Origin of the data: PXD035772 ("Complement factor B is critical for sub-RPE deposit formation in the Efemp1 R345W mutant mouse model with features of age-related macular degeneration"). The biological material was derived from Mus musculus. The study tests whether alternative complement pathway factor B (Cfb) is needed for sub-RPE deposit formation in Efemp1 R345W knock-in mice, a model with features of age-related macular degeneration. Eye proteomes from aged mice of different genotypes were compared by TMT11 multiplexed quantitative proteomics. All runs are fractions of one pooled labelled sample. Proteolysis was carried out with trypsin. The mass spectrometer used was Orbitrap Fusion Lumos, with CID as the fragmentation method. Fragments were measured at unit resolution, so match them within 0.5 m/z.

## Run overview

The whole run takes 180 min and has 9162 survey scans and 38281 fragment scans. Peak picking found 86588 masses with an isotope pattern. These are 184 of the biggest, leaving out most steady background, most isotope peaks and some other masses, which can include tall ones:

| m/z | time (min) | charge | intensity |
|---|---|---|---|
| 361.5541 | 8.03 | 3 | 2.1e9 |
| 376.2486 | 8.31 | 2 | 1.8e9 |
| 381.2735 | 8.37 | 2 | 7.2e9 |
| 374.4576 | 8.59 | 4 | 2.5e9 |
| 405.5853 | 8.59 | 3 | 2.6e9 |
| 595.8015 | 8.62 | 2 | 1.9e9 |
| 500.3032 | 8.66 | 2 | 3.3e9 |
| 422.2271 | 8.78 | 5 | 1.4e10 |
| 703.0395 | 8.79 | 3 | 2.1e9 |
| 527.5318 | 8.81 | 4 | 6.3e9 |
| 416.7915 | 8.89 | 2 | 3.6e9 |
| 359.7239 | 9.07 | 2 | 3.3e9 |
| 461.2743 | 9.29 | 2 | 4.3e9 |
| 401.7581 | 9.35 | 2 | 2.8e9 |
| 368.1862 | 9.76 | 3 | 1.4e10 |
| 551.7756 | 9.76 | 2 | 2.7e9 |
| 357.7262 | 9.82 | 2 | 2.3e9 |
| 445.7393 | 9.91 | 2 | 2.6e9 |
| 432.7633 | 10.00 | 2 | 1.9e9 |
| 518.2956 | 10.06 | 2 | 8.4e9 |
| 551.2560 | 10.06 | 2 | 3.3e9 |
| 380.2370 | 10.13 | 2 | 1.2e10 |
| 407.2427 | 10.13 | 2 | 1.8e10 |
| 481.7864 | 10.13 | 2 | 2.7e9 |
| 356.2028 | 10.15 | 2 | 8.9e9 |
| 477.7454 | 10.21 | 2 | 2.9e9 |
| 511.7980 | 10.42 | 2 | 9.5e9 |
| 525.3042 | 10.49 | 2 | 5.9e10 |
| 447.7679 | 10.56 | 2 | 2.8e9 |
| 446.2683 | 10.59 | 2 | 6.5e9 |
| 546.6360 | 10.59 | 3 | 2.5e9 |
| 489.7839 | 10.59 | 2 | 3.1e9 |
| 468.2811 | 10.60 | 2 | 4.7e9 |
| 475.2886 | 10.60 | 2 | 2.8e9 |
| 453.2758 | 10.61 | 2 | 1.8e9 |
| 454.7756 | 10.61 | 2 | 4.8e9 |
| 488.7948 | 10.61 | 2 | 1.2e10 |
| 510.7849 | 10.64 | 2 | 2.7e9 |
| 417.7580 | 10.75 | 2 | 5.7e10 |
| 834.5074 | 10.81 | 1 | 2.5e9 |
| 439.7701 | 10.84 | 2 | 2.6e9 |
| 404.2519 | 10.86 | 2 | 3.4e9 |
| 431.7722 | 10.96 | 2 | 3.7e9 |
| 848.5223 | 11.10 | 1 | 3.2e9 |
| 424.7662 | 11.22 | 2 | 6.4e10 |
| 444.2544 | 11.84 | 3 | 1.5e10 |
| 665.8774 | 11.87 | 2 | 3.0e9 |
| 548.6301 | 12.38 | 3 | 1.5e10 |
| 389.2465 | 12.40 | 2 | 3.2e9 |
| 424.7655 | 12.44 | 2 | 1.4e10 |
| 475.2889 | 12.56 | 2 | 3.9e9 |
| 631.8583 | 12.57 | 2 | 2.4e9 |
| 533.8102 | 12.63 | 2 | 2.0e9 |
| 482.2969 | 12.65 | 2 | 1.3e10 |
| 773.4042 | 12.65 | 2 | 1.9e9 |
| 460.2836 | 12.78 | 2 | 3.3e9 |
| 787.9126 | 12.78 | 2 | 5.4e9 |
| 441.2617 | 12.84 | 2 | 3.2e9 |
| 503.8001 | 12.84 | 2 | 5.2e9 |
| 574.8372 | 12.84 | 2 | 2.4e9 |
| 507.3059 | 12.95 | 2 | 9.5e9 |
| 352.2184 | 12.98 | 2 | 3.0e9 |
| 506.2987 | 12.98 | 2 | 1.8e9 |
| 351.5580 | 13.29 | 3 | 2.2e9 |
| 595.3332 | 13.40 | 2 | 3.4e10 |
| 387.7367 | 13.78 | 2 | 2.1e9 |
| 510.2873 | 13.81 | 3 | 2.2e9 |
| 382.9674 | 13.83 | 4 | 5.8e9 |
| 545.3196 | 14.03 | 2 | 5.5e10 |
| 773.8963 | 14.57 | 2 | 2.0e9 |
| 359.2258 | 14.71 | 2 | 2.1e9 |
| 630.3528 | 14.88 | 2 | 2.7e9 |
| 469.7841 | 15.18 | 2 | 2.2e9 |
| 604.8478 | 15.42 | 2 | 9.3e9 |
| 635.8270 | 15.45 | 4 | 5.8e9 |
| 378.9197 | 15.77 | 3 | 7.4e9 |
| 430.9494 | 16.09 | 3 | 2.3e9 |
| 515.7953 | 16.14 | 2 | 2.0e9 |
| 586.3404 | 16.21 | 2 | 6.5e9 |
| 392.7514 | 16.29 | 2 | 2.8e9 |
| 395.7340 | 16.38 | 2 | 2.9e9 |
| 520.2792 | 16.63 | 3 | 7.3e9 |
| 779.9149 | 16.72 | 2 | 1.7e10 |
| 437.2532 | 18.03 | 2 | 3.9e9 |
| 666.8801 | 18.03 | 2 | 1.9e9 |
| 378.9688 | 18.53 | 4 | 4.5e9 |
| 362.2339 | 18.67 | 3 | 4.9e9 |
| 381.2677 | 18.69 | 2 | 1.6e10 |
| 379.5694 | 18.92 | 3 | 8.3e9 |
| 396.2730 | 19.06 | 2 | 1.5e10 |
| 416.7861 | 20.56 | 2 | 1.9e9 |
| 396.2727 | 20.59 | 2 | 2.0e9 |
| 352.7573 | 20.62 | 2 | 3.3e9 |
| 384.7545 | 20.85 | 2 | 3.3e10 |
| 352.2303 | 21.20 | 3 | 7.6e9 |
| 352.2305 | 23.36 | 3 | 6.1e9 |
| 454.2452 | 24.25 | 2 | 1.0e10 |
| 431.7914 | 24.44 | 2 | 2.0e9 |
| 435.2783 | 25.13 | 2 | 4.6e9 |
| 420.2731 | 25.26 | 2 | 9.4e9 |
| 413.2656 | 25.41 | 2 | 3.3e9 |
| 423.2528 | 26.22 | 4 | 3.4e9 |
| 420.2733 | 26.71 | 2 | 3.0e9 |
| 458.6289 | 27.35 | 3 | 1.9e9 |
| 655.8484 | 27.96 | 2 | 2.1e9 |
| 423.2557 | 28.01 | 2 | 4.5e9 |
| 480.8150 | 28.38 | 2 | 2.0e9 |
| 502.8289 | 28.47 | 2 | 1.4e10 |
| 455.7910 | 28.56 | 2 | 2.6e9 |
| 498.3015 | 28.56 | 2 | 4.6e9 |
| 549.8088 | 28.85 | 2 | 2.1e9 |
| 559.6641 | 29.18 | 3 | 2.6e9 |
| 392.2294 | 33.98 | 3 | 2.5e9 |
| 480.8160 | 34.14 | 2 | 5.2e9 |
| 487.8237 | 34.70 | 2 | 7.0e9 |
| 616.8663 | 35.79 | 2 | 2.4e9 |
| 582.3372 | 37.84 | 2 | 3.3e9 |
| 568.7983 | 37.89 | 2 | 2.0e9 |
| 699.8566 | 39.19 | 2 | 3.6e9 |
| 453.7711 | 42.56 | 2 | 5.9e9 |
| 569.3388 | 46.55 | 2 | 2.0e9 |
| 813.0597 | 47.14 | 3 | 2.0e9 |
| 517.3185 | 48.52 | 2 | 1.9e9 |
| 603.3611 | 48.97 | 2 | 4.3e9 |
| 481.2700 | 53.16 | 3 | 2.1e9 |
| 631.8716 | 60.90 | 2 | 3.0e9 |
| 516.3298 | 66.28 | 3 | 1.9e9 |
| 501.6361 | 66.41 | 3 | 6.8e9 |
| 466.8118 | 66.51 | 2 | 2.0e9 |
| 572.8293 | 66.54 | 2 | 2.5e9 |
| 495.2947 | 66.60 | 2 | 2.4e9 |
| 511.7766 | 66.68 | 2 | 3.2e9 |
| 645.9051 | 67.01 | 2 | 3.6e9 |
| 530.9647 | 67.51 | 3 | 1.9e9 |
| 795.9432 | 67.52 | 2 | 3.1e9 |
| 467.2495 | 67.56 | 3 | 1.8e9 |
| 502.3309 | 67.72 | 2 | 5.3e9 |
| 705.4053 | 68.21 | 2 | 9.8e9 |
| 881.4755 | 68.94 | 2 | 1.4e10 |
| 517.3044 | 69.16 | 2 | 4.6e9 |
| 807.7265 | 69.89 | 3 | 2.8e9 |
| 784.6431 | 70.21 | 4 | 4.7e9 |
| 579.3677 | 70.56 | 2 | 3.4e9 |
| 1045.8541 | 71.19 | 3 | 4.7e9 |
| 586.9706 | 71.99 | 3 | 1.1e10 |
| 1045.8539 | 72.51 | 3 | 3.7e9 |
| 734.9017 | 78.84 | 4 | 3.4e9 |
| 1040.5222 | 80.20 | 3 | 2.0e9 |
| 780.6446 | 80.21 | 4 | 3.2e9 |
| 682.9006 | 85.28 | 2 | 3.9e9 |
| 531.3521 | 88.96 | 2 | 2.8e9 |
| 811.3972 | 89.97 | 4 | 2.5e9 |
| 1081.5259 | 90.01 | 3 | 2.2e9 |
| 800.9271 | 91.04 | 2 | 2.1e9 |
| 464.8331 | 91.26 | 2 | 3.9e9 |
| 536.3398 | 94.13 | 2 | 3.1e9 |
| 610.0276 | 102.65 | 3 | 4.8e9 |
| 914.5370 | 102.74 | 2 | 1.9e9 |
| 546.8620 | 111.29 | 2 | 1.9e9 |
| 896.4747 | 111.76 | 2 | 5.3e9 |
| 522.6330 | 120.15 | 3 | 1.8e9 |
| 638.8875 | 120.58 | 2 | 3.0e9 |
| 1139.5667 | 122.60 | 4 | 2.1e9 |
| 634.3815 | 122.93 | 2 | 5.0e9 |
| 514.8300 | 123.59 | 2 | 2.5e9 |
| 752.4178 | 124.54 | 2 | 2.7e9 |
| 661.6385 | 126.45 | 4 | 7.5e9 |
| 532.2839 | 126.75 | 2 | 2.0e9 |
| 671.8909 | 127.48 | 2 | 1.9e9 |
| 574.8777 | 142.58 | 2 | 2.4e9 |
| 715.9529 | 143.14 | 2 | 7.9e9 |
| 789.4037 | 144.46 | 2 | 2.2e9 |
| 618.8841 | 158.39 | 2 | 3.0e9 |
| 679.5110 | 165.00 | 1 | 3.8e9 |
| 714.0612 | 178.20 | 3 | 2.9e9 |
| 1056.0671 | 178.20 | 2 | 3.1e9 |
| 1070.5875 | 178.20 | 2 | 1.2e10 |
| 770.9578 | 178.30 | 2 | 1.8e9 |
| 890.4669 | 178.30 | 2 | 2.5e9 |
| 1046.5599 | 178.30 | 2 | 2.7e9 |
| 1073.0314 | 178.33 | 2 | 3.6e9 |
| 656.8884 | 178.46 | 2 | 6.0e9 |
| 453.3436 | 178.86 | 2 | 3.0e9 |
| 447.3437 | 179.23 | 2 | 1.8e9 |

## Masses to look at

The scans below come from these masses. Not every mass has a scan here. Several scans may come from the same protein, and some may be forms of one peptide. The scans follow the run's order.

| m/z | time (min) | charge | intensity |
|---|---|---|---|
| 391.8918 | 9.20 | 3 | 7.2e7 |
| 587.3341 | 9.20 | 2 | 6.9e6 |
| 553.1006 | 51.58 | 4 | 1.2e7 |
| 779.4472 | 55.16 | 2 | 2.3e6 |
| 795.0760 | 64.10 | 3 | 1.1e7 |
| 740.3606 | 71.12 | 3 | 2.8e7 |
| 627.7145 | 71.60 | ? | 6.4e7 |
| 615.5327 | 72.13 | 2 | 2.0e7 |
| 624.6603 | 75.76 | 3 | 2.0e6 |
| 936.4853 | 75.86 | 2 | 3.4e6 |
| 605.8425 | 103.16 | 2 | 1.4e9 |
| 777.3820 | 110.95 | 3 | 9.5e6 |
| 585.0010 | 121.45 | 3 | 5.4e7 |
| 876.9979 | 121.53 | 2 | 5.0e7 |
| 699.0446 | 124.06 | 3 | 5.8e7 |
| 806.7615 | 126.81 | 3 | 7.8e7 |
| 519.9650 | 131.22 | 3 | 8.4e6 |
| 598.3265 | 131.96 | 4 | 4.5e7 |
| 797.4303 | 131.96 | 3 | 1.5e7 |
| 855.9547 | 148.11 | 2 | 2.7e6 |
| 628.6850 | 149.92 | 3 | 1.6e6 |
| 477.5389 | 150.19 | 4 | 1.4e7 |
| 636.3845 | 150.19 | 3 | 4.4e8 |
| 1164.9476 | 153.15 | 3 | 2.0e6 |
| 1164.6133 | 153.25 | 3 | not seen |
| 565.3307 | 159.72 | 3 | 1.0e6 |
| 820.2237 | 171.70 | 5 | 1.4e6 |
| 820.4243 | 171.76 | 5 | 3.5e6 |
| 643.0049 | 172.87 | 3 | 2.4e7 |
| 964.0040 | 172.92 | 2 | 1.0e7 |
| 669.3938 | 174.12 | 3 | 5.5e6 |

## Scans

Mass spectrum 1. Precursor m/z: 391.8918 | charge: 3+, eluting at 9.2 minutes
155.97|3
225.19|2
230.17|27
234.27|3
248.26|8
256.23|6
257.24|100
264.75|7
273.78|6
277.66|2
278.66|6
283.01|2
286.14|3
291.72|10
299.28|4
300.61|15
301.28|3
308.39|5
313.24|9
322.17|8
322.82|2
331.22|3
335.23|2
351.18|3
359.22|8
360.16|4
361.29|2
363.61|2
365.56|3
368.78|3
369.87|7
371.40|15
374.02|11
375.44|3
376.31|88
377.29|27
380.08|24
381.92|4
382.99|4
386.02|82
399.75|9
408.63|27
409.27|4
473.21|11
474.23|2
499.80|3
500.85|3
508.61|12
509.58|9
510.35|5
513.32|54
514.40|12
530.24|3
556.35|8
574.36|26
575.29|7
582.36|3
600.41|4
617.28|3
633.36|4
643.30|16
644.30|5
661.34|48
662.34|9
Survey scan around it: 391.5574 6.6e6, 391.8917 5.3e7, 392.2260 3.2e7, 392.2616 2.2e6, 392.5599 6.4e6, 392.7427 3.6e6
Annotation:
  230.17 y4^3
  257.24 y2^2
  301.28 b1
  376.31 y1
  377.29 y1 M+1
  386.02 precursor-H2O^3
  399.75 b6^2 or y5-H2O^2
  408.63 y5^2
  513.32 y2
  514.40 y2 M+1
  556.35 b4-H2O
  574.36 b4
  575.29 b4 M+1
  600.41 y3
  643.30 b5-H2O
  644.30 b5-H2O M+1
  661.34 b5
  662.34 b5 M+1
Proposed peptide: (tmt)-AGESSHK(tmt) - high
Protein: [Pyruvate dehydrogenase [acetyl-transferring]]-phosphatase 2, mitochondrial (Pdp2, Q504M2)

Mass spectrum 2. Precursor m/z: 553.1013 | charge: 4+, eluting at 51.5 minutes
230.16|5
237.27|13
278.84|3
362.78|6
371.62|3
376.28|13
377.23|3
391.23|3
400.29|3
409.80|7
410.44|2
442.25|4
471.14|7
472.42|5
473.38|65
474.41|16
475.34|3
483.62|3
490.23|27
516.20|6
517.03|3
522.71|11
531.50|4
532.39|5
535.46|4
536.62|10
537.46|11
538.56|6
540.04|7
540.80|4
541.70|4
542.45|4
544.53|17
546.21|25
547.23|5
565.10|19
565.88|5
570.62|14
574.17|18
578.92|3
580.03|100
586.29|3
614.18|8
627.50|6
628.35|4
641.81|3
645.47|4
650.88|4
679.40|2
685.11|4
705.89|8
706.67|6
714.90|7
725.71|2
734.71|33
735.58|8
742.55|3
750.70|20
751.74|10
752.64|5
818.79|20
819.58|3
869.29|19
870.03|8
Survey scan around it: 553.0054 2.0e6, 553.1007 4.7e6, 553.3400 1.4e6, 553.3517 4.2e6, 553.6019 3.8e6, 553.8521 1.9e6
Annotation:
  237.27 y2^2
  376.28 y1
  377.23 y1 M+1
  400.29 y6^2
  473.38 y2
  474.41 y2 M+1
  490.23 b8^3
  522.71 b9^3
  546.21 b10^3
  580.03 b11^3
  645.47 y4
  705.89 b7^2
  734.71 b8^2
  742.55 y5
  818.79 b10^2
  869.29 b11^2
Proposed peptide: (tmt)-K(tmt)K(tmt)PNAPSGPATPK(tmt) - very high
Protein: Caveolae-associated protein 1 (Cavin1, Q3U4N4)

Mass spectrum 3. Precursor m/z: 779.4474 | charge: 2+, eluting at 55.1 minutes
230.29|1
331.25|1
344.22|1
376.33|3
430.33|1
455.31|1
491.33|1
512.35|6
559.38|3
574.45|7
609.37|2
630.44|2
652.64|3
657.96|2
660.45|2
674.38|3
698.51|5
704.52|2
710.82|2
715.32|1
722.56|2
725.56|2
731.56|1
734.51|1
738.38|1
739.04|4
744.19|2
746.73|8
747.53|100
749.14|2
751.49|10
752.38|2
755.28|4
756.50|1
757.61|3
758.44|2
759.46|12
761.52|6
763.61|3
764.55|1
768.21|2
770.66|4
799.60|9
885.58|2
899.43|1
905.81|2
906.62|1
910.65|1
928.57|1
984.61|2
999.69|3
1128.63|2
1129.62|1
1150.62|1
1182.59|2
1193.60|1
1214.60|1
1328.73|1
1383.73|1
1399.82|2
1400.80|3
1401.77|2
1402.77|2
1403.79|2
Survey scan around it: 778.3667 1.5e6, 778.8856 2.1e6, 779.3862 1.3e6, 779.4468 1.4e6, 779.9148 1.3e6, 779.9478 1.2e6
Annotation:
  376.33 y1
  559.38 b3
  574.45 y3
  630.44 b4
  759.46 b5
  770.66 precursor-H2O^2
  799.60 y5
  984.61 b7
  999.69 y7
  1182.59 b9
Proposed peptide: (tmt)-TVEAEPQPTK(tmt) - very high
Protein: 1-phosphatidylinositol 3-phosphate 5-kinase (Pikfyve, Q9Z1T6)

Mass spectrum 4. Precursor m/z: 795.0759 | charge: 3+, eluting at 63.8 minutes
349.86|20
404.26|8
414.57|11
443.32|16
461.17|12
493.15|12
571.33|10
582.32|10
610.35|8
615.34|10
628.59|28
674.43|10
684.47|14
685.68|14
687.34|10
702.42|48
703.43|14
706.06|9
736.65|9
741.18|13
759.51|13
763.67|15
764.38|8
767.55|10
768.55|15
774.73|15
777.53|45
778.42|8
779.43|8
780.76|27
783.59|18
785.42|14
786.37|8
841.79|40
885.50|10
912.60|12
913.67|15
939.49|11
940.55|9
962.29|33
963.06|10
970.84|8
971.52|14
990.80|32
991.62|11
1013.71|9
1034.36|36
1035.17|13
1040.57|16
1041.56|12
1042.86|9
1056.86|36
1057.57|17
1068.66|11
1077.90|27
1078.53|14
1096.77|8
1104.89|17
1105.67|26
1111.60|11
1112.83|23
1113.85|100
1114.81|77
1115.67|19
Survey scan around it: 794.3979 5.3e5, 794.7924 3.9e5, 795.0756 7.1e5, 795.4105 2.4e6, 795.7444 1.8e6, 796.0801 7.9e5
Annotation:
  349.86 y6^2
  404.26 b2
  443.32 y4
  461.17 b3
  582.32 y5-NH3
  615.34 b5
  628.59 b12^2
  702.42 b6
  703.43 b6 M+1
  736.65 y14^2
  841.79 y16^2
  912.60 b8
  913.67 y18^2
  939.49 y8-NH3
  940.55 y8-NH3 M+1
  962.29 y19^2
  990.80 y20^2
  1013.71 b9
  1034.36 y21^2
  1040.57 y9-NH3
  1041.56 y9-NH3 M+1
  1056.86 b20^2
  1057.57 y9
  1111.60 y10-NH3
Proposed peptide: (tmt)-SSGPGSPLTGNAATEEVRGNPR - very high
Protein: Collagen alpha-1(XII) chain (Col12a1, Q60847)

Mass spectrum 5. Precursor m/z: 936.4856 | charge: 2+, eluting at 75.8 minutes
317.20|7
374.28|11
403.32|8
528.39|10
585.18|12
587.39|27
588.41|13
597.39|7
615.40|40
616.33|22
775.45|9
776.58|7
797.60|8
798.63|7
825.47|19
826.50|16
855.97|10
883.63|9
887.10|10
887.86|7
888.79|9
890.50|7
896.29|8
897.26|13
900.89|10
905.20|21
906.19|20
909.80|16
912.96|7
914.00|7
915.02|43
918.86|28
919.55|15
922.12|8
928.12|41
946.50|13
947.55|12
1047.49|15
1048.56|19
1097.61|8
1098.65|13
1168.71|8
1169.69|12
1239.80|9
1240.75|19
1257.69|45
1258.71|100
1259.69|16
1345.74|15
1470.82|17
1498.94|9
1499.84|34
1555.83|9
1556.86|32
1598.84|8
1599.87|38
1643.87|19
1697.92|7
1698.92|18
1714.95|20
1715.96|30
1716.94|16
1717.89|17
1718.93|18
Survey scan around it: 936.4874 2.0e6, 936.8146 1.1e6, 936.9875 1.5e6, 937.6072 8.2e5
Annotation:
  317.20 b1
  374.28 b2
  403.32 y3
  528.39 b4
  587.39 a5
  597.39 b5-H2O
  615.40 b5
  775.45 y7
  797.60 a7
  825.47 b7
  946.50 y9
  1047.49 y10
  1097.61 b10
  1168.71 b11
  1239.80 b12
  1240.75 y12-NH3
  1257.69 y12
  1498.94 y15
  1555.83 y16
  1598.84 b15
  1697.92 b16
Proposed peptide: (tmt)-SGPGSPLTGNAATEEVR - very high
Protein: Collagen alpha-1(XII) chain (Col12a1, Q60847)

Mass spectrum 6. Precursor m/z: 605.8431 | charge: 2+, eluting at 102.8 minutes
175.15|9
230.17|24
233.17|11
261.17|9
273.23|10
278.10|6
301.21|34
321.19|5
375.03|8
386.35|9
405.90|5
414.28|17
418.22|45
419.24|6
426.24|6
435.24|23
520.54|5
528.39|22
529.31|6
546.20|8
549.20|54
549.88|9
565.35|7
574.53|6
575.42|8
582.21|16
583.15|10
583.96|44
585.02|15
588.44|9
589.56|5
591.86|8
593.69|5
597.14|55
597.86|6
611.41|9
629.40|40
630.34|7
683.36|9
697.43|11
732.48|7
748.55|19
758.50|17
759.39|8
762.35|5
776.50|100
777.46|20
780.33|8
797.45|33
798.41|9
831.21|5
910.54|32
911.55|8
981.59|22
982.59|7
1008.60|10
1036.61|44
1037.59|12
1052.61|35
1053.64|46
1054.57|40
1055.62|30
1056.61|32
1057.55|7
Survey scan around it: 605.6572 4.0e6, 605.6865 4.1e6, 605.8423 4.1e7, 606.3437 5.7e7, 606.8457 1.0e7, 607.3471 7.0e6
Annotation:
  175.15 y1
  273.23 a1
  301.21 b1
  321.19 y2-NH3
  386.35 a2
  414.28 b2
  418.22 y3-NH3
  419.24 y3-NH3 M+1
  435.24 y3
  528.39 b3
  529.31 b3 M+1
  565.35 y4-NH3
  582.21 y4
  597.14 precursor-H2O^2
  611.41 b4-H2O
  629.40 b4
  630.34 b4 M+1
  683.36 y5
  758.50 b5-H2O
  776.50 b5
  777.46 b5 M+1
  797.45 y6
  798.41 y6 M+1
  910.54 y7
  911.55 y7 M+1
  1008.60 a7
  1036.61 b7
  1037.59 b7 M+1
Proposed peptide: (tmt)-AINTFPYR - very high
Protein: Collagen alpha-1(XII) chain (Col12a1, Q60847)

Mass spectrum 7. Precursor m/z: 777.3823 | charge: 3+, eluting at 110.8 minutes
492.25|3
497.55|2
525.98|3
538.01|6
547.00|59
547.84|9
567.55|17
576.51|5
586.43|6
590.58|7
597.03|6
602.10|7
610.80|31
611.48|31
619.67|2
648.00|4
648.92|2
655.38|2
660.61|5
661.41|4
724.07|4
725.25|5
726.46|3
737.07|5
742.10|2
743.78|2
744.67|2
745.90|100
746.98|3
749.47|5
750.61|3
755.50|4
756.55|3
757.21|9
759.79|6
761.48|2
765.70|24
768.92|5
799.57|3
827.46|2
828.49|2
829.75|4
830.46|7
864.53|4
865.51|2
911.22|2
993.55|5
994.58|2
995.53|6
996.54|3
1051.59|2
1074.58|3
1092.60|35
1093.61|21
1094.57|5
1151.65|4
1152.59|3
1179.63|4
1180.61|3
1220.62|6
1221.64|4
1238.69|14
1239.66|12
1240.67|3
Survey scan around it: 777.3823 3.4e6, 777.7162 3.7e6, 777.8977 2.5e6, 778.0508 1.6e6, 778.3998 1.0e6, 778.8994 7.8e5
Annotation:
  492.25 y4
  547.00 y10^2
  586.43 b4
  610.80 b10-H2O^2
  655.38 y5
  749.47 b5
  750.61 b5 M+1
  827.46 y7
  864.53 b6
  865.51 b6 M+1
  993.55 b7
  994.58 b7 M+1
  995.53 y9
  996.54 y9 M+1
  1092.60 y10
  1093.61 y10 M+1
  1151.65 b9
  1152.59 b9 M+1
  1179.63 y11
  1180.61 y11 M+1
  1238.69 b10
  1239.66 b10 M+1
Proposed peptide: (tmt)-VSAVYDEGTSPPATAYDTTR - very high
Protein: Collagen alpha-1(XII) chain (Col12a1, Q60847)

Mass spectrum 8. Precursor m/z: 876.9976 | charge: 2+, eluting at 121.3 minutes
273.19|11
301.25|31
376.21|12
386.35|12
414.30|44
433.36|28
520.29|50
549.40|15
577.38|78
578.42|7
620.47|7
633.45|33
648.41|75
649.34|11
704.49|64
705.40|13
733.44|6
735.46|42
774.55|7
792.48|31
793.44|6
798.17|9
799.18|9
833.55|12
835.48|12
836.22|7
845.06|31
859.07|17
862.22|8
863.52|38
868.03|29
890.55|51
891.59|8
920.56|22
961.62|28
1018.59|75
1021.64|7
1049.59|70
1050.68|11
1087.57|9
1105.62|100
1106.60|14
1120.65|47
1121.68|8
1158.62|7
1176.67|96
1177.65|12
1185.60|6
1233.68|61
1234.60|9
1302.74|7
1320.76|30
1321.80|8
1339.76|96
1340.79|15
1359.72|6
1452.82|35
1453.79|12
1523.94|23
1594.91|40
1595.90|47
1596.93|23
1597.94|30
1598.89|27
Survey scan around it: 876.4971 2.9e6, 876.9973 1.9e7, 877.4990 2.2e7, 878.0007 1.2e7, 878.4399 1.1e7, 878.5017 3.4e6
Annotation:
  273.19 a1
  301.25 b1
  376.21 y1
  386.35 a2
  414.30 b2
  433.36 y2
  520.29 y3
  549.40 a3
  577.38 b3
  578.42 b3 M+1
  620.47 a4
  633.45 y4
  648.41 b4
  649.34 b4 M+1
  704.49 y5
  705.40 y5 M+1
  735.46 b5
  774.55 b6-H2O
  792.48 b6
  793.44 b6 M+1
  833.55 y6
  835.48 a7
  863.52 b7
  868.03 precursor-H2O^2
  890.55 y7
  891.59 y7 M+1
  920.56 b8
  961.62 y8
  1018.59 y9
  1021.64 a9
  1049.59 b9
  1050.68 b9 M+1
  1087.57 y10-H2O
  1105.62 y10
  1106.60 y10 M+1
  1120.65 b10
  1121.68 b10 M+1
  1158.62 y11-H2O
  1176.67 y11
  1177.65 y11 M+1
  1233.68 b11
  1234.60 b11 M+1
  1302.74 b12-H2O
  1320.76 b12
  1321.80 b12 M+1
  1339.76 y12
  1340.79 y12 M+1
  1359.72 b13-H2O
  1452.82 y13
  1453.79 y13 M+1
Proposed peptide: (tmt)-ALYASGAGEALSGK(tmt) - very high
Protein: Collagen alpha-1(XII) chain (Col12a1, Q60847)

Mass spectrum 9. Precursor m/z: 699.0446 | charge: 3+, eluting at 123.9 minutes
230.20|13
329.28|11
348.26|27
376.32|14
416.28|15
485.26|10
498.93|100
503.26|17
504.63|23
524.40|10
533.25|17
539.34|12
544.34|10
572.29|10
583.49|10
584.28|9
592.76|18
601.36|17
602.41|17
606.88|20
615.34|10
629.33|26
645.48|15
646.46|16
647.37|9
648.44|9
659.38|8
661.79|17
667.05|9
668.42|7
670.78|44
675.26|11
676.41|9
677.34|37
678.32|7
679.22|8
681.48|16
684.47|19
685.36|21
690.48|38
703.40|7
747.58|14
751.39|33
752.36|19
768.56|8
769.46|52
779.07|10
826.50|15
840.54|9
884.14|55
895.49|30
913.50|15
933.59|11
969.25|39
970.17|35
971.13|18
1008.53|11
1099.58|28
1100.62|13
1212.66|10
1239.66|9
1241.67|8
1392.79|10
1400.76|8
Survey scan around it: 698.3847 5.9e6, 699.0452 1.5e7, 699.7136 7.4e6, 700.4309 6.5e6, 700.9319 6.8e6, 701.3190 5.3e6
Annotation:
  329.28 b1
  348.26 y3^2
  376.32 y1
  416.28 b2
  498.93 y11^3 or y6^2
  539.34 y2
  602.41 b3
  677.34 y3-H2O
  685.36 b4-H2O
  703.40 b4
  747.58 y11^2
  779.07 b12^2
  840.54 y12^2
  884.14 y13^2
  1099.58 b8
  1100.62 b8 M+1
  1392.79 y10
  1400.76 b11
Proposed peptide: (tmt)-VSWTPPSDSVDRYK(tmt) - very high
Protein: Collagen alpha-1(XII) chain (Col12a1, Q60847)

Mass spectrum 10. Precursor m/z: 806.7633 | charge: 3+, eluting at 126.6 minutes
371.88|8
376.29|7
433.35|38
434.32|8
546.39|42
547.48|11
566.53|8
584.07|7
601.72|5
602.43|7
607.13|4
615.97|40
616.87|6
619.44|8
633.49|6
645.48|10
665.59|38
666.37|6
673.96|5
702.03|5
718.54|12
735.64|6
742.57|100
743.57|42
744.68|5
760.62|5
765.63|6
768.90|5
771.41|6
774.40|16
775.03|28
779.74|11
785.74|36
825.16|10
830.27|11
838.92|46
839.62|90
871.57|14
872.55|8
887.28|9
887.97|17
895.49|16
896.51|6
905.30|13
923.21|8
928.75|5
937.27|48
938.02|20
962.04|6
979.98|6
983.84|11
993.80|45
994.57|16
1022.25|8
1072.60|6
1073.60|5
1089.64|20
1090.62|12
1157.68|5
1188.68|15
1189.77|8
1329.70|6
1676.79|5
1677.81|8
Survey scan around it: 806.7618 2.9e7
Annotation:
  371.88 y5^2
  376.29 y1
  433.35 y2
  434.32 y2 M+1
  546.39 y3
  547.48 y3 M+1
  566.53 b8^2
  615.97 b9^2
  645.48 y4
  665.59 b10^2
  742.57 y5
  743.57 y5 M+1
  774.40 b11^2
  775.03 y11^2
  838.92 b12^2
  871.57 y6
  872.55 y6 M+1
  887.28 b13^2
  937.27 b14^2 or y14^2
  993.80 b15^2
  1022.25 b16^2
  1072.60 y7-NH3
  1073.60 y7-NH3 M+1
  1089.64 y7
  1090.62 y7 M+1
  1188.68 y8
  1189.77 y8 M+1
  1329.70 b10
  1676.79 b12
Proposed peptide: (tmt)-DVTHSTM(ox)NVVW(diox)EPVLGK(tmt) - high
Protein: Collagen alpha-1(XII) chain (Col12a1, Q60847)

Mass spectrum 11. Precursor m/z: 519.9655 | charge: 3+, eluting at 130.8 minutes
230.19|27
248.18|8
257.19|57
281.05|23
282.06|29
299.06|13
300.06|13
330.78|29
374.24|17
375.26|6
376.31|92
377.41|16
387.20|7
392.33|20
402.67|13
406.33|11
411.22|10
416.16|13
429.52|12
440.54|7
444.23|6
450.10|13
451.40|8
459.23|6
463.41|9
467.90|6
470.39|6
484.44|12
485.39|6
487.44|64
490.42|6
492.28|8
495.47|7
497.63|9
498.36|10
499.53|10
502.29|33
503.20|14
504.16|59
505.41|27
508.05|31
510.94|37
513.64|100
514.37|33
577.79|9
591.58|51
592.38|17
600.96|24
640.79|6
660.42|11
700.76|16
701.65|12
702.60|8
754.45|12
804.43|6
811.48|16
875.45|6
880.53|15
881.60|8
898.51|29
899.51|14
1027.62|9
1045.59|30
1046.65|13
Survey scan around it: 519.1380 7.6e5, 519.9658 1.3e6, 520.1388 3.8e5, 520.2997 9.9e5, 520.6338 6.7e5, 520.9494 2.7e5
Annotation:
  257.19 y2^2
  330.78 y3^2
  374.24 y4^2
  376.31 y1
  377.41 y1 M+1
  402.67 y5^2
  406.33 b5^2
  444.23 b2
  450.10 b6^2
  484.44 y6^2
  495.47 y2-H2O
  591.58 b8^2 or b3
  660.42 y3
  754.45 b4
  804.43 y5
  811.48 b5
  880.53 b6-H2O
  881.60 b6-H2O M+1
  898.51 b6
  899.51 b6 M+1
  1045.59 b7
  1046.65 b7 M+1
Proposed peptide: (tmt)-TLFYGSFHK(tmt) - very high
Protein: Collagen alpha-1(XII) chain (Col12a1, Q60847)

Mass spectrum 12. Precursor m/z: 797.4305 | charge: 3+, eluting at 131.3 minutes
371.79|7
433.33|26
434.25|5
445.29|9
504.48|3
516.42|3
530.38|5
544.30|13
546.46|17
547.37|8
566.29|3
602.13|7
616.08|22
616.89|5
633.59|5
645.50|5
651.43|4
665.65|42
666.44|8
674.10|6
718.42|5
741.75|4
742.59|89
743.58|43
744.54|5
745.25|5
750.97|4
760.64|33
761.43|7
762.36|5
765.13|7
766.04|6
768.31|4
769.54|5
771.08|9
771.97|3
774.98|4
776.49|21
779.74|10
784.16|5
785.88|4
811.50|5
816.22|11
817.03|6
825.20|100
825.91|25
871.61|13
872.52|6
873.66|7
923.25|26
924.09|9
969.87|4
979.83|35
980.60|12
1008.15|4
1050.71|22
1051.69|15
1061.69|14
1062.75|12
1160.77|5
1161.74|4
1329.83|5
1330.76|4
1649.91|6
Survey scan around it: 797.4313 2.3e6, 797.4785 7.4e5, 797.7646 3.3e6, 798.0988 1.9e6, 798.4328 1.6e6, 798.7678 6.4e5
Relative to scan 10, this peptide measures about 28.00 Da lighter. Recurring here: scan 10's b10, b10^2, y2, y3, y4, y5, y5^2 and y6. Shifted by that mass, divided by the ion's charge: scan 10's b11^2 to 760.64, b12^2 to 825.20, b13^2 to 873.66, b15^2 to 979.83, b16^2 to 1008.15.
Annotation:
  371.79 y5^2
  433.33 y2
  434.25 y2 M+1
  546.46 y3
  547.37 y3 M+1
  566.29 b8^2
  616.08 b9^2 or y14^3
  645.50 y4
  665.65 b10^2
  742.59 y5
  743.58 y5 M+1
  760.64 b11^2
  769.54 b5
  811.50 y12^2
  816.22 b12-H2O^2
  825.20 b12^2
  871.61 y6
  872.52 y6 M+1
  873.66 b13^2
  923.25 b14^2
  979.83 b15^2
  1008.15 b16^2
  1061.69 y7
  1062.75 y7 M+1
  1160.77 y8
  1161.74 y8 M+1
  1329.83 b10
  1330.76 b10 M+1
Proposed peptide: (tmt)-DVTHSTM(ox)NVVW(kyn)EPVLGK(tmt) - high
Protein: Collagen alpha-1(XII) chain (Col12a1, Q60847)

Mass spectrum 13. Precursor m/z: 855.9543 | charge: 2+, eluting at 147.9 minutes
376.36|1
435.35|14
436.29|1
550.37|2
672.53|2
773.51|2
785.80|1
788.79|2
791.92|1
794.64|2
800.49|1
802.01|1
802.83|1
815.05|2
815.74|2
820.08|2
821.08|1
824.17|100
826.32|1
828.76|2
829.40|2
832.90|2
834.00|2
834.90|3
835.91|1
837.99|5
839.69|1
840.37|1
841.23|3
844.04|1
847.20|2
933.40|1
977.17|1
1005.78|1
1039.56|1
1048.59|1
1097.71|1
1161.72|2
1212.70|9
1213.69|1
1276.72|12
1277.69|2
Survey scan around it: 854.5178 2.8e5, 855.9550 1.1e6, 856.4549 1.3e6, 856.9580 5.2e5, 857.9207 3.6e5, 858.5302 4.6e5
Annotation:
  435.35 y3
  436.29 y3 M+1
  550.37 y4
  847.20 precursor-H2O^2
  1161.72 b10
  1276.72 b11
  1277.69 b11 M+1
Proposed peptide: (tmt)-GGNTLTGM(ox)ALN(deam)FIR - moderate
Protein: Collagen alpha-1(XII) chain (Col12a1, Q60847), if the peptide is right

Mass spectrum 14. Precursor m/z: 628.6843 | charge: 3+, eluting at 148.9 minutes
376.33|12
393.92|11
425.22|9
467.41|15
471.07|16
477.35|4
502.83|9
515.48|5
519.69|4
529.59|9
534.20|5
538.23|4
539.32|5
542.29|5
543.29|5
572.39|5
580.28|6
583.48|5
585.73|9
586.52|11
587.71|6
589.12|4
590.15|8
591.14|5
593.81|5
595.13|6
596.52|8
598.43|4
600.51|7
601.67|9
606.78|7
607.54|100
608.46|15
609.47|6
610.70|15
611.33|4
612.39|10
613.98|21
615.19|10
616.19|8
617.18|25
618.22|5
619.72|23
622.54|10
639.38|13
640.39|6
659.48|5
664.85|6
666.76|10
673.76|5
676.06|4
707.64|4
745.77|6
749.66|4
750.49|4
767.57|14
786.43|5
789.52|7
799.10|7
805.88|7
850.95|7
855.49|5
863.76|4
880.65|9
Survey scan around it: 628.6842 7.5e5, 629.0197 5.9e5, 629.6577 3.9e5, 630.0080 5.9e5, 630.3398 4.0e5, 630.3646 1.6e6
Annotation:
  425.22 y3
  467.41 y8-H2O^2 or b6^2
  502.83 b7^2
  538.23 y4
  639.38 y5 or b4
  767.57 y6
  786.43 b5
  880.65 y7
Proposed peptide: (tmt)-QLPAM(ox)M(ox)ALQTLHLR - very high
Protein: Protein flightless-1 homolog (Flii, Q9JJ28)

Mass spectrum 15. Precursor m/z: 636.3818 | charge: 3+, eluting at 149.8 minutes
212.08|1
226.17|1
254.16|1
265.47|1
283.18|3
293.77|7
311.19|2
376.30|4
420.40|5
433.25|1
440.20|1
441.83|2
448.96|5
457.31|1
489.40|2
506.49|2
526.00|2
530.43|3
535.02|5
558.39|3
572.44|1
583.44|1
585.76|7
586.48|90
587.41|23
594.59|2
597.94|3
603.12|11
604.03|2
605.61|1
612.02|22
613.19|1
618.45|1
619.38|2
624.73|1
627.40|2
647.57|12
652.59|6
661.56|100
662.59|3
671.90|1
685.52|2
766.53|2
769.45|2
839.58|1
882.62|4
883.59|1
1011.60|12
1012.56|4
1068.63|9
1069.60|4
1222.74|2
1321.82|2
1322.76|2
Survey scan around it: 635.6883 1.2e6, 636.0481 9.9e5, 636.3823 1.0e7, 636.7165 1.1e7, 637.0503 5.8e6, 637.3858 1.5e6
Annotation:
  293.77 y3^2
  376.30 y1
  420.40 y6^2
  448.96 y7^2
  489.40 y2
  506.49 b7^2
  530.43 a3
  535.02 b8^2
  558.39 b3
  586.48 y3
  587.41 y3 M+1
  603.12 b10-H2O^2
  612.02 b10^2
  652.59 b11-H2O^2
  661.56 b11^2
  769.45 b5
  882.62 b6
  883.59 b6 M+1
  1011.60 b7
  1012.56 b7 M+1
  1068.63 b8
  1069.60 b8 M+1
  1222.74 b10
  1321.82 b11
  1322.76 b11 M+1
Proposed peptide: (tmt)-VQTPNLEGPGVPIK(tmt) - very high
Protein: Collagen alpha-1(XII) chain (Col12a1, Q60847)

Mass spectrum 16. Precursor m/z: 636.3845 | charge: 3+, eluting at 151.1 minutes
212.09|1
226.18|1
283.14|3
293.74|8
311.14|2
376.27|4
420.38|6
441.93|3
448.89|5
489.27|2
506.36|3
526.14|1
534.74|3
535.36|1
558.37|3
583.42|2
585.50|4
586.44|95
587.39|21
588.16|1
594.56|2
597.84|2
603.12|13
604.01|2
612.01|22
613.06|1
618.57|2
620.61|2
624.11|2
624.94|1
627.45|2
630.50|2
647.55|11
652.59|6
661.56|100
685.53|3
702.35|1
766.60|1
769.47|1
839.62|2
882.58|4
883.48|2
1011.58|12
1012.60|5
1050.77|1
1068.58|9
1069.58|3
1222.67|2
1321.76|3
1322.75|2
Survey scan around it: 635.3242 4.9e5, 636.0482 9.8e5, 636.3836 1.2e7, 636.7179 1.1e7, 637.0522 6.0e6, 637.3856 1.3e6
Same precursor as scan 15. The peaks in common include that scan's b10^2, b11, b11^2, y1, y3, y3^2, y6^2 and y7^2.
Annotation:
  293.74 y3^2
  376.27 y1
  420.38 y6^2
  441.93 b6^2
  448.89 y7^2
  506.36 b7^2
  534.74 b8^2
  558.37 b3
  583.42 b9^2
  586.44 y3
  587.39 y3 M+1
  603.12 b10-H2O^2
  612.01 b10^2
  652.59 b11-H2O^2
  661.56 b11^2
  685.53 y4
  769.47 b5
  882.58 b6
  883.48 b6 M+1
  1011.58 b7
  1012.60 b7 M+1
  1068.58 b8
  1069.58 b8 M+1
  1222.67 b10
  1321.76 b11
  1322.75 b11 M+1
Proposed peptide: (tmt)-VQTPNLEGPGVPIK(tmt) - very high
Protein: Collagen alpha-1(XII) chain (Col12a1, Q60847)

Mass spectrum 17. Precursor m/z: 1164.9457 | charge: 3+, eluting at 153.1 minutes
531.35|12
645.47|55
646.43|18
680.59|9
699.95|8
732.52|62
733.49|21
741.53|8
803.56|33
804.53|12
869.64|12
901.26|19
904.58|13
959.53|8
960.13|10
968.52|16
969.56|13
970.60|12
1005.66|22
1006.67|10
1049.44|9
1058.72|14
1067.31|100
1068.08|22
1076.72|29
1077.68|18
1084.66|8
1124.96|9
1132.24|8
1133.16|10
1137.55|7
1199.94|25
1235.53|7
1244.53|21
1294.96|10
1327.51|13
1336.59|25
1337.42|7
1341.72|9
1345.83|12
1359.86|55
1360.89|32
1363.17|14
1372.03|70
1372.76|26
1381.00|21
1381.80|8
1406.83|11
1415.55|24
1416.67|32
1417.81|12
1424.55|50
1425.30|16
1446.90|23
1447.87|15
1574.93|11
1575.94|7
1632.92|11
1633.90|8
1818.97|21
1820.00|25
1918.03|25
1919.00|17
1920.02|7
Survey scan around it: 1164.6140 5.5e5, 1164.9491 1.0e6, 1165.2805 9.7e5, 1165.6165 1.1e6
Annotation:
  531.35 b3
  645.47 y4
  646.43 y4 M+1
  680.59 y12^2
  732.52 y5
  733.49 y5 M+1
  741.53 b5
  803.56 y6
  804.53 y6 M+1
  869.64 b6
  901.26 b15-H2O^2
  904.58 y7
  959.53 b16^2
  1005.66 y8
  1006.67 y8 M+1
  1067.31 b18^2
  1076.72 y9
  1077.68 y9 M+1
  1084.66 b8
  1124.96 y21^2
  1244.53 b22^2 or b9
  1294.96 b23^2
  1341.72 y12-H2O
  1345.83 b10
  1359.86 y12
  1360.89 y12 M+1
  1372.03 b25-H2O^2
  1381.00 b25^2
  1416.67 b11
  1417.81 b11 M+1
  1424.55 b26^2
  1446.90 y13
  1447.87 y13 M+1
  1574.93 y14
  1575.94 y14 M+1
  1632.92 b13
  1633.90 b13 M+1
  1818.97 b15
  1820.00 b15 M+1
  1918.03 b16
  1919.00 b16 M+1
Proposed peptide: (tmt)-LSTPLQTNC(cam)TASESVVQSPSVATTASPATK(tmt) at M+1 - moderate; else (tmt)-LSTPLQTNC(cam)TASESVVQ(deam)SPSVATTASPATK(tmt) - very low
Either deamidation, or the instrument picked a heavier isotope.
Protein: Aminoacyl tRNA synthase complex-interacting multifunctional protein 1 (Aimp1, P31230)

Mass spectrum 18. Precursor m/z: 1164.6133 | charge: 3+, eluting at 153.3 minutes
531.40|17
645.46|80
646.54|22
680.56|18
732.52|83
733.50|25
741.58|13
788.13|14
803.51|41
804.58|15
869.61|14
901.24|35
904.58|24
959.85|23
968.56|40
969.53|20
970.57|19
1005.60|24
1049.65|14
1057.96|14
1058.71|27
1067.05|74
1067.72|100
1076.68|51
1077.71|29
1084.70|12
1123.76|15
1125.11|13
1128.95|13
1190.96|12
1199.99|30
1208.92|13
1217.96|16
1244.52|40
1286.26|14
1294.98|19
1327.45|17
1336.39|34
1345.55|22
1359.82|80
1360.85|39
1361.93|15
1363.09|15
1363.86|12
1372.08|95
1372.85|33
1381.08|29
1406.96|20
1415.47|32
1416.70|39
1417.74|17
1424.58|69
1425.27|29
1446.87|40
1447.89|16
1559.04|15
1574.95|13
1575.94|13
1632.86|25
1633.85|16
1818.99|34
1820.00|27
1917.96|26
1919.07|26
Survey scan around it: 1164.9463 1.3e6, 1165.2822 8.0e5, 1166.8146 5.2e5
Annotation:
  531.40 b3
  645.46 y4
  646.54 y4 M+1
  680.56 y12^2
  732.52 y5
  733.50 y5 M+1
  741.58 b5
  788.13 y14^2
  803.51 y6
  804.58 y6 M+1
  869.61 b6
  901.24 b15-H2O^2
  904.58 y7
  959.85 b16^2
  1005.60 y8
  1067.05 b18^2
  1076.68 y9
  1077.71 y9 M+1
  1084.70 b8
  1208.92 b21^2
  1244.52 b22^2
  1294.98 b23^2
  1336.39 b24-H2O^2
  1345.55 b24^2 or b10
  1359.82 y12
  1360.85 y12 M+1
  1381.08 b25^2
  1415.47 b26-H2O^2
  1416.70 b11
  1417.74 b11 M+1
  1424.58 b26^2
  1446.87 y13
  1447.89 y13 M+1
  1559.04 b29^2
  1574.95 y14
  1575.94 y14 M+1
  1632.86 b13
  1633.85 b13 M+1
  1818.99 b15
  1820.00 b15 M+1
  1917.96 b16
  1919.07 b16 M+1
Proposed peptide: (tmt)-LSTPLQTNC(cam)TASESVVQSPSVATTASPATK(tmt) - very high
Protein: Aminoacyl tRNA synthase complex-interacting multifunctional protein 1 (Aimp1, P31230)

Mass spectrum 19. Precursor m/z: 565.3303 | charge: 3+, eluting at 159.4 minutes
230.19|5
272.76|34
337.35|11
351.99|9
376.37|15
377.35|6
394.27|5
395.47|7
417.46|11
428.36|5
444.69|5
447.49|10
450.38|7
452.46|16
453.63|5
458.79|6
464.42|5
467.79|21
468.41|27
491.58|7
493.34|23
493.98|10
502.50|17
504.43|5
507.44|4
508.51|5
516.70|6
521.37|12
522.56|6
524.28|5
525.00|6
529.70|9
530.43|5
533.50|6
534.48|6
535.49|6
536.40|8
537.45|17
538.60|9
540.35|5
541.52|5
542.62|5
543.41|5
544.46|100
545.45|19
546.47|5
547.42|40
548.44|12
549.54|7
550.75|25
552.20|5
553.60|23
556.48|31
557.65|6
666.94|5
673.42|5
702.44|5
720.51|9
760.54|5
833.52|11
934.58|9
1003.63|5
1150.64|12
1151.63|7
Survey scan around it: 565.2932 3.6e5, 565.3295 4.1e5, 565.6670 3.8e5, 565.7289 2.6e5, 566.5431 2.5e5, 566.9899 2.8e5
Annotation:
  272.76 y3^2
  337.35 y4^2
  376.37 y1
  417.46 b5^2
  447.49 y2
  467.79 b6^2
  502.50 b7-H2O^2
  536.40 y8-H2O^2
  544.46 y3
  673.42 y4
  702.44 b4-H2O
  720.51 b4
  760.54 y5
  833.52 b5
  934.58 b6
  1003.63 b7-H2O
  1150.64 b8
  1151.63 b8 M+1
Proposed peptide: (tmt)-VLYDLTSEPAK(tmt) - very high
Protein: Collagen alpha-1(XII) chain (Col12a1, Q60847)

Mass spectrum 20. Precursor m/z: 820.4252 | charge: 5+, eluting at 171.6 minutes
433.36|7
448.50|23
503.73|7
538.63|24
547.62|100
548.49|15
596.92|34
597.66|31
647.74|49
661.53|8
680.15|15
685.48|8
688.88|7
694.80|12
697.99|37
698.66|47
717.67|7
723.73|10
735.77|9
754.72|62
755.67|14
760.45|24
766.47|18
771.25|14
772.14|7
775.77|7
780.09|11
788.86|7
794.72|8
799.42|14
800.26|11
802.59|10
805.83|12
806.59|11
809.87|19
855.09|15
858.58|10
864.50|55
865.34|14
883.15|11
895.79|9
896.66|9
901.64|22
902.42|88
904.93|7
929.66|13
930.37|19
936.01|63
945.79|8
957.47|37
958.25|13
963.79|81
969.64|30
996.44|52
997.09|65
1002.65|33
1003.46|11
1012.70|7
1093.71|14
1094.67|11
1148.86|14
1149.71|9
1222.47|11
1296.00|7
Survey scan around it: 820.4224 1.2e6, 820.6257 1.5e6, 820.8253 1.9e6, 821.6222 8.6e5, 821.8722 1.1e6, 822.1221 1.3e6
Annotation:
  433.36 y2
  448.50 y6^2
  547.62 y8^2
  596.92 y9^2
  661.53 y4
  697.99 y11^2
  754.72 y12^2
  799.42 b13^2
  864.50 b22^3
  901.64 y14^2
  904.93 b15^2
  996.44 y7
  1012.70 b17^2
  1093.71 y8
  1148.86 b20^2
  1222.47 b21^2 or b32^3
  1296.00 b22^2
Proposed peptide: (tmt)-HDREGLLSM(ox)ANAGPNTNGSQFFITTVPTPHLDGK(tmt) at M+1 - high; else (tmt)-HDREGLLSM(ox)ANAGPNTN(deam)GSQFFITTVPTPHLDGK(tmt) - very low
Either deamidation, or the instrument picked a heavier isotope.
Protein: Peptidyl-prolyl cis-trans isomerase D (Ppid, Q9CR16)

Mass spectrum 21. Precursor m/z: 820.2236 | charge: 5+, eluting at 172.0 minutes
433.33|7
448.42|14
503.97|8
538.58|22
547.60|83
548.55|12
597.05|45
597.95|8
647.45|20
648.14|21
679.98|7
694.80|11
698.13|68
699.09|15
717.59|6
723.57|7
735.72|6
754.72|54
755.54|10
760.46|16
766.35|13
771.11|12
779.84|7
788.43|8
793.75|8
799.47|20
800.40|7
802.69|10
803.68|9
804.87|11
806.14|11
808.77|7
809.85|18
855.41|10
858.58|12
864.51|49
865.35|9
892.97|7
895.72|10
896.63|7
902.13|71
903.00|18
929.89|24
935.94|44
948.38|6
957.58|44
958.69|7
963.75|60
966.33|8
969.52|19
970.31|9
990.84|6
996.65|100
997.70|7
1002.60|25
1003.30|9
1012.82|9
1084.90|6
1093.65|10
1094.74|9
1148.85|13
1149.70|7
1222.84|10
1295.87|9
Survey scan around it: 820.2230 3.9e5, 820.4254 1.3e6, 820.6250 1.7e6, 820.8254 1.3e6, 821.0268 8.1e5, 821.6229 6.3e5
Annotation:
  433.33 y2
  448.42 y6^2
  547.60 y8^2
  597.05 y9^2
  647.45 y10^2
  698.13 y11^2
  723.57 b19^3
  735.72 b11^2
  754.72 y12^2
  766.35 b20^3
  771.11 b12^2
  799.47 b13^2
  864.51 b22^3
  895.72 y6
  935.94 b24^3
  996.65 y7
  997.70 y7 M+1
  1012.82 b17^2
  1084.90 b19^2
  1093.65 y8
  1148.85 b20^2
  1295.87 b22^2
Proposed peptide: (tmt)-HDREGLLSM(ox)ANAGPNTNGSQFFITTVPTPHLDGK(tmt) - very high
Protein: Peptidyl-prolyl cis-trans isomerase D (Ppid, Q9CR16)

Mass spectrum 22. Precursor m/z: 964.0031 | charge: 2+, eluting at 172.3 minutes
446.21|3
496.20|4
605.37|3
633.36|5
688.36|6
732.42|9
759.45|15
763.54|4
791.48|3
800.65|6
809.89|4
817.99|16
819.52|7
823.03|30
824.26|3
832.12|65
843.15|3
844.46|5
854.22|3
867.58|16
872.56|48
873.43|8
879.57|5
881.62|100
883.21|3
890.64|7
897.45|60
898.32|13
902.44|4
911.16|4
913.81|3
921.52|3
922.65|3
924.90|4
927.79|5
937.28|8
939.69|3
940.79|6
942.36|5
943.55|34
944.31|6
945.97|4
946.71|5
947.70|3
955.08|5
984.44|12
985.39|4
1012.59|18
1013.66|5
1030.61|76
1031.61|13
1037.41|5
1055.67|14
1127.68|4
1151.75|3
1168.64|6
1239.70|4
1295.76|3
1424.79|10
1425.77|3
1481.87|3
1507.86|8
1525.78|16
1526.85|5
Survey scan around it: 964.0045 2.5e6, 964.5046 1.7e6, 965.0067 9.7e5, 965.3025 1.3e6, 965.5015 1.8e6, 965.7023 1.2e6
Annotation:
  446.21 b2
  688.36 b4
  732.42 y14-H2O^2
  759.45 b5
  823.03 b14-H2O^2
  832.12 b14^2
  844.46 a6
  872.56 b6
  873.43 b6 M+1
  881.62 b15^2
  897.45 y8
  898.32 y8 M+1
  943.55 b7
  955.08 precursor-H2O^2
  984.44 y9
  985.39 y9 M+1
  1012.59 b8-H2O
  1013.66 b8-H2O M+1
  1030.61 b8
  1031.61 b8 M+1
  1055.67 y10
  1127.68 b9
  1168.64 y11
  1239.70 y12
  1295.76 b11
  1424.79 b12
  1425.77 b12 M+1
  1481.87 y14
  1507.86 b13-H2O
  1525.78 b13
  1526.85 b13 M+1
Proposed peptide: (tmt)-SELEAIASPPAETHVF - very high
Protein: Collagen alpha-1(XII) chain (Col12a1, Q60847)

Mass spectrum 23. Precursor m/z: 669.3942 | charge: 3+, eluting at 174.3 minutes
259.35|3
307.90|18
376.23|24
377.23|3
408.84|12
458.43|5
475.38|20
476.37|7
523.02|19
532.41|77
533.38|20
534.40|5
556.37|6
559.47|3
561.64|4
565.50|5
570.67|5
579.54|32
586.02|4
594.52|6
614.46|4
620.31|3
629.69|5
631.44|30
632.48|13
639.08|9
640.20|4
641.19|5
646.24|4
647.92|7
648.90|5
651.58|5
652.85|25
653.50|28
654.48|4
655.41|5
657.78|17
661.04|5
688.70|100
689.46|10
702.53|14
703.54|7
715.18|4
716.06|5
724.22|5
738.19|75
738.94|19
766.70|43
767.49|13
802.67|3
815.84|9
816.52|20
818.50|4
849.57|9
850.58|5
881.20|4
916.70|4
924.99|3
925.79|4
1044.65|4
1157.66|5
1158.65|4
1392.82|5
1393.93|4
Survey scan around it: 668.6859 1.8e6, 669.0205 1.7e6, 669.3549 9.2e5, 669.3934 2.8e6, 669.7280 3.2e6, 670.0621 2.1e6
Annotation:
  307.90 b3^2
  376.23 y1
  377.23 y1 M+1
  408.84 b5^2
  475.38 y2
  476.37 y2 M+1
  523.02 b7^2
  532.41 y3
  533.38 y3 M+1
  579.54 b8^2
  631.44 y4
  632.48 y4 M+1
  652.85 b9^2
  653.50 y10^2
  688.70 b10^2
  702.53 y5
  703.54 y5 M+1
  738.19 b11^2
  766.70 b12^2
  815.84 b13^2
  816.52 b5
  849.57 y6
  850.58 y6 M+1
  1044.65 b7
  1157.66 b8
  1158.65 b8 M+1
  1392.82 y11
  1393.93 y11 M+1
Proposed peptide: (tmt)-LRN(deam)SDVEIFAVGVK(tmt) - high
Protein: Collagen alpha-1(XII) chain (Col12a1, Q60847)

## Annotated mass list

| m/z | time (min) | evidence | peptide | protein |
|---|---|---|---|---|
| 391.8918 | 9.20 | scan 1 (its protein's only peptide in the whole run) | (tmt)-AGESSHK(tmt) | Pdp2 (rests on one peptide) |
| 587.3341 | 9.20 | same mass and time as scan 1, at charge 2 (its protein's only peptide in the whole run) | (tmt)-AGESSHK(tmt) | Pdp2 (rests on one peptide) |
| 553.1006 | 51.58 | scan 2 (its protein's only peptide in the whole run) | (tmt)-K(tmt)K(tmt)PNAPSGPATPK(tmt) | Cavin1 (rests on one peptide) |
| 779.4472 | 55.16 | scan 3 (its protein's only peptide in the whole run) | (tmt)-TVEAEPQPTK(tmt) | Pikfyve (rests on one peptide) |
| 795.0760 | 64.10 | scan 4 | (tmt)-SSGPGSPLTGNAATEEVRGNPR | Col12a1 |
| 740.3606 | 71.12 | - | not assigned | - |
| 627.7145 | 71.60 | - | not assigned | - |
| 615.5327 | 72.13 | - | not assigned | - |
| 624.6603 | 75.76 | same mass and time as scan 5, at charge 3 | (tmt)-SGPGSPLTGNAATEEVR | Col12a1 |
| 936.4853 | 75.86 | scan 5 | (tmt)-SGPGSPLTGNAATEEVR | Col12a1 |
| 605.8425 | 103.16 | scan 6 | (tmt)-AINTFPYR | Col12a1 |
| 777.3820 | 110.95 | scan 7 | (tmt)-VSAVYDEGTSPPATAYDTTR | Col12a1 |
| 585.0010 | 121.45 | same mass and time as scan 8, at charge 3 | (tmt)-ALYASGAGEALSGK(tmt) | Col12a1 |
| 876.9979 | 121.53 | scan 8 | (tmt)-ALYASGAGEALSGK(tmt) | Col12a1 |
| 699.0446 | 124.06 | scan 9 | (tmt)-VSWTPPSDSVDRYK(tmt) | Col12a1 |
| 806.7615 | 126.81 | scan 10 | (tmt)-DVTHSTM(ox)NVVW(diox)EPVLGK(tmt) | Col12a1 |
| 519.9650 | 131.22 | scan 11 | (tmt)-TLFYGSFHK(tmt) | Col12a1 |
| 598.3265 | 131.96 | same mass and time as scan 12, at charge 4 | (tmt)-DVTHSTM(ox)NVVW(kyn)EPVLGK(tmt) | Col12a1 |
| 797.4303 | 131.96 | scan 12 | (tmt)-DVTHSTM(ox)NVVW(kyn)EPVLGK(tmt) | Col12a1 |
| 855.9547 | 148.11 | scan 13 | (tmt)-GGNTLTGM(ox)ALN(deam)FIR (uncertain) | Col12a1, if the peptide is right |
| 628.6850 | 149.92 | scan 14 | (tmt)-QLPAM(ox)M(ox)ALQTLHLR | Flii |
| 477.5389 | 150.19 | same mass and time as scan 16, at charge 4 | (tmt)-VQTPNLEGPGVPIK(tmt) | Col12a1 |
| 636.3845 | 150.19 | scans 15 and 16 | (tmt)-VQTPNLEGPGVPIK(tmt) | Col12a1 |
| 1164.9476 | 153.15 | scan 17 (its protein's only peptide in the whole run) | (tmt)-LSTPLQTNC(cam)TASESVVQSPSVATTASPATK(tmt) at M+1 (uncertain) | Aimp1 (rests on one peptide) |
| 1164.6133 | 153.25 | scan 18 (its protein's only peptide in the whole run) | (tmt)-LSTPLQTNC(cam)TASESVVQSPSVATTASPATK(tmt) | Aimp1 (rests on one peptide) |
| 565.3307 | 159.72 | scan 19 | (tmt)-VLYDLTSEPAK(tmt) | Col12a1 |
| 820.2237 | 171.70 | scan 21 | (tmt)-HDREGLLSM(ox)ANAGPNTNGSQFFITTVPTPHLDGK(tmt) | Ppid |
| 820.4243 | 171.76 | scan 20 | (tmt)-HDREGLLSM(ox)ANAGPNTNGSQFFITTVPTPHLDGK(tmt) at M+1 | Ppid |
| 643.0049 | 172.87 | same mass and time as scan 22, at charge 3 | (tmt)-SELEAIASPPAETHVF | Col12a1 |
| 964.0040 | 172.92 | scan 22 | (tmt)-SELEAIASPPAETHVF | Col12a1 |
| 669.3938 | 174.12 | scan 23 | (tmt)-LRN(deam)SDVEIFAVGVK(tmt) | Col12a1 |

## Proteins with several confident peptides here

- Scans 4, 5, 6, 7, 8, 9, 10, 11, 12, 15, 16, 19, 22 and 23: 12 peptides of Collagen alpha-1(XII) chain (Col12a1, Q60847). These scans cover residues 506-513, 564-577, 582-597, 797-818, 885-898, 1403-1416, 1548-1558, 1576-1592, 1634-1653, 2276-2289 and 2644-2652 of its 3120 residues. Scan 13 may belong here too.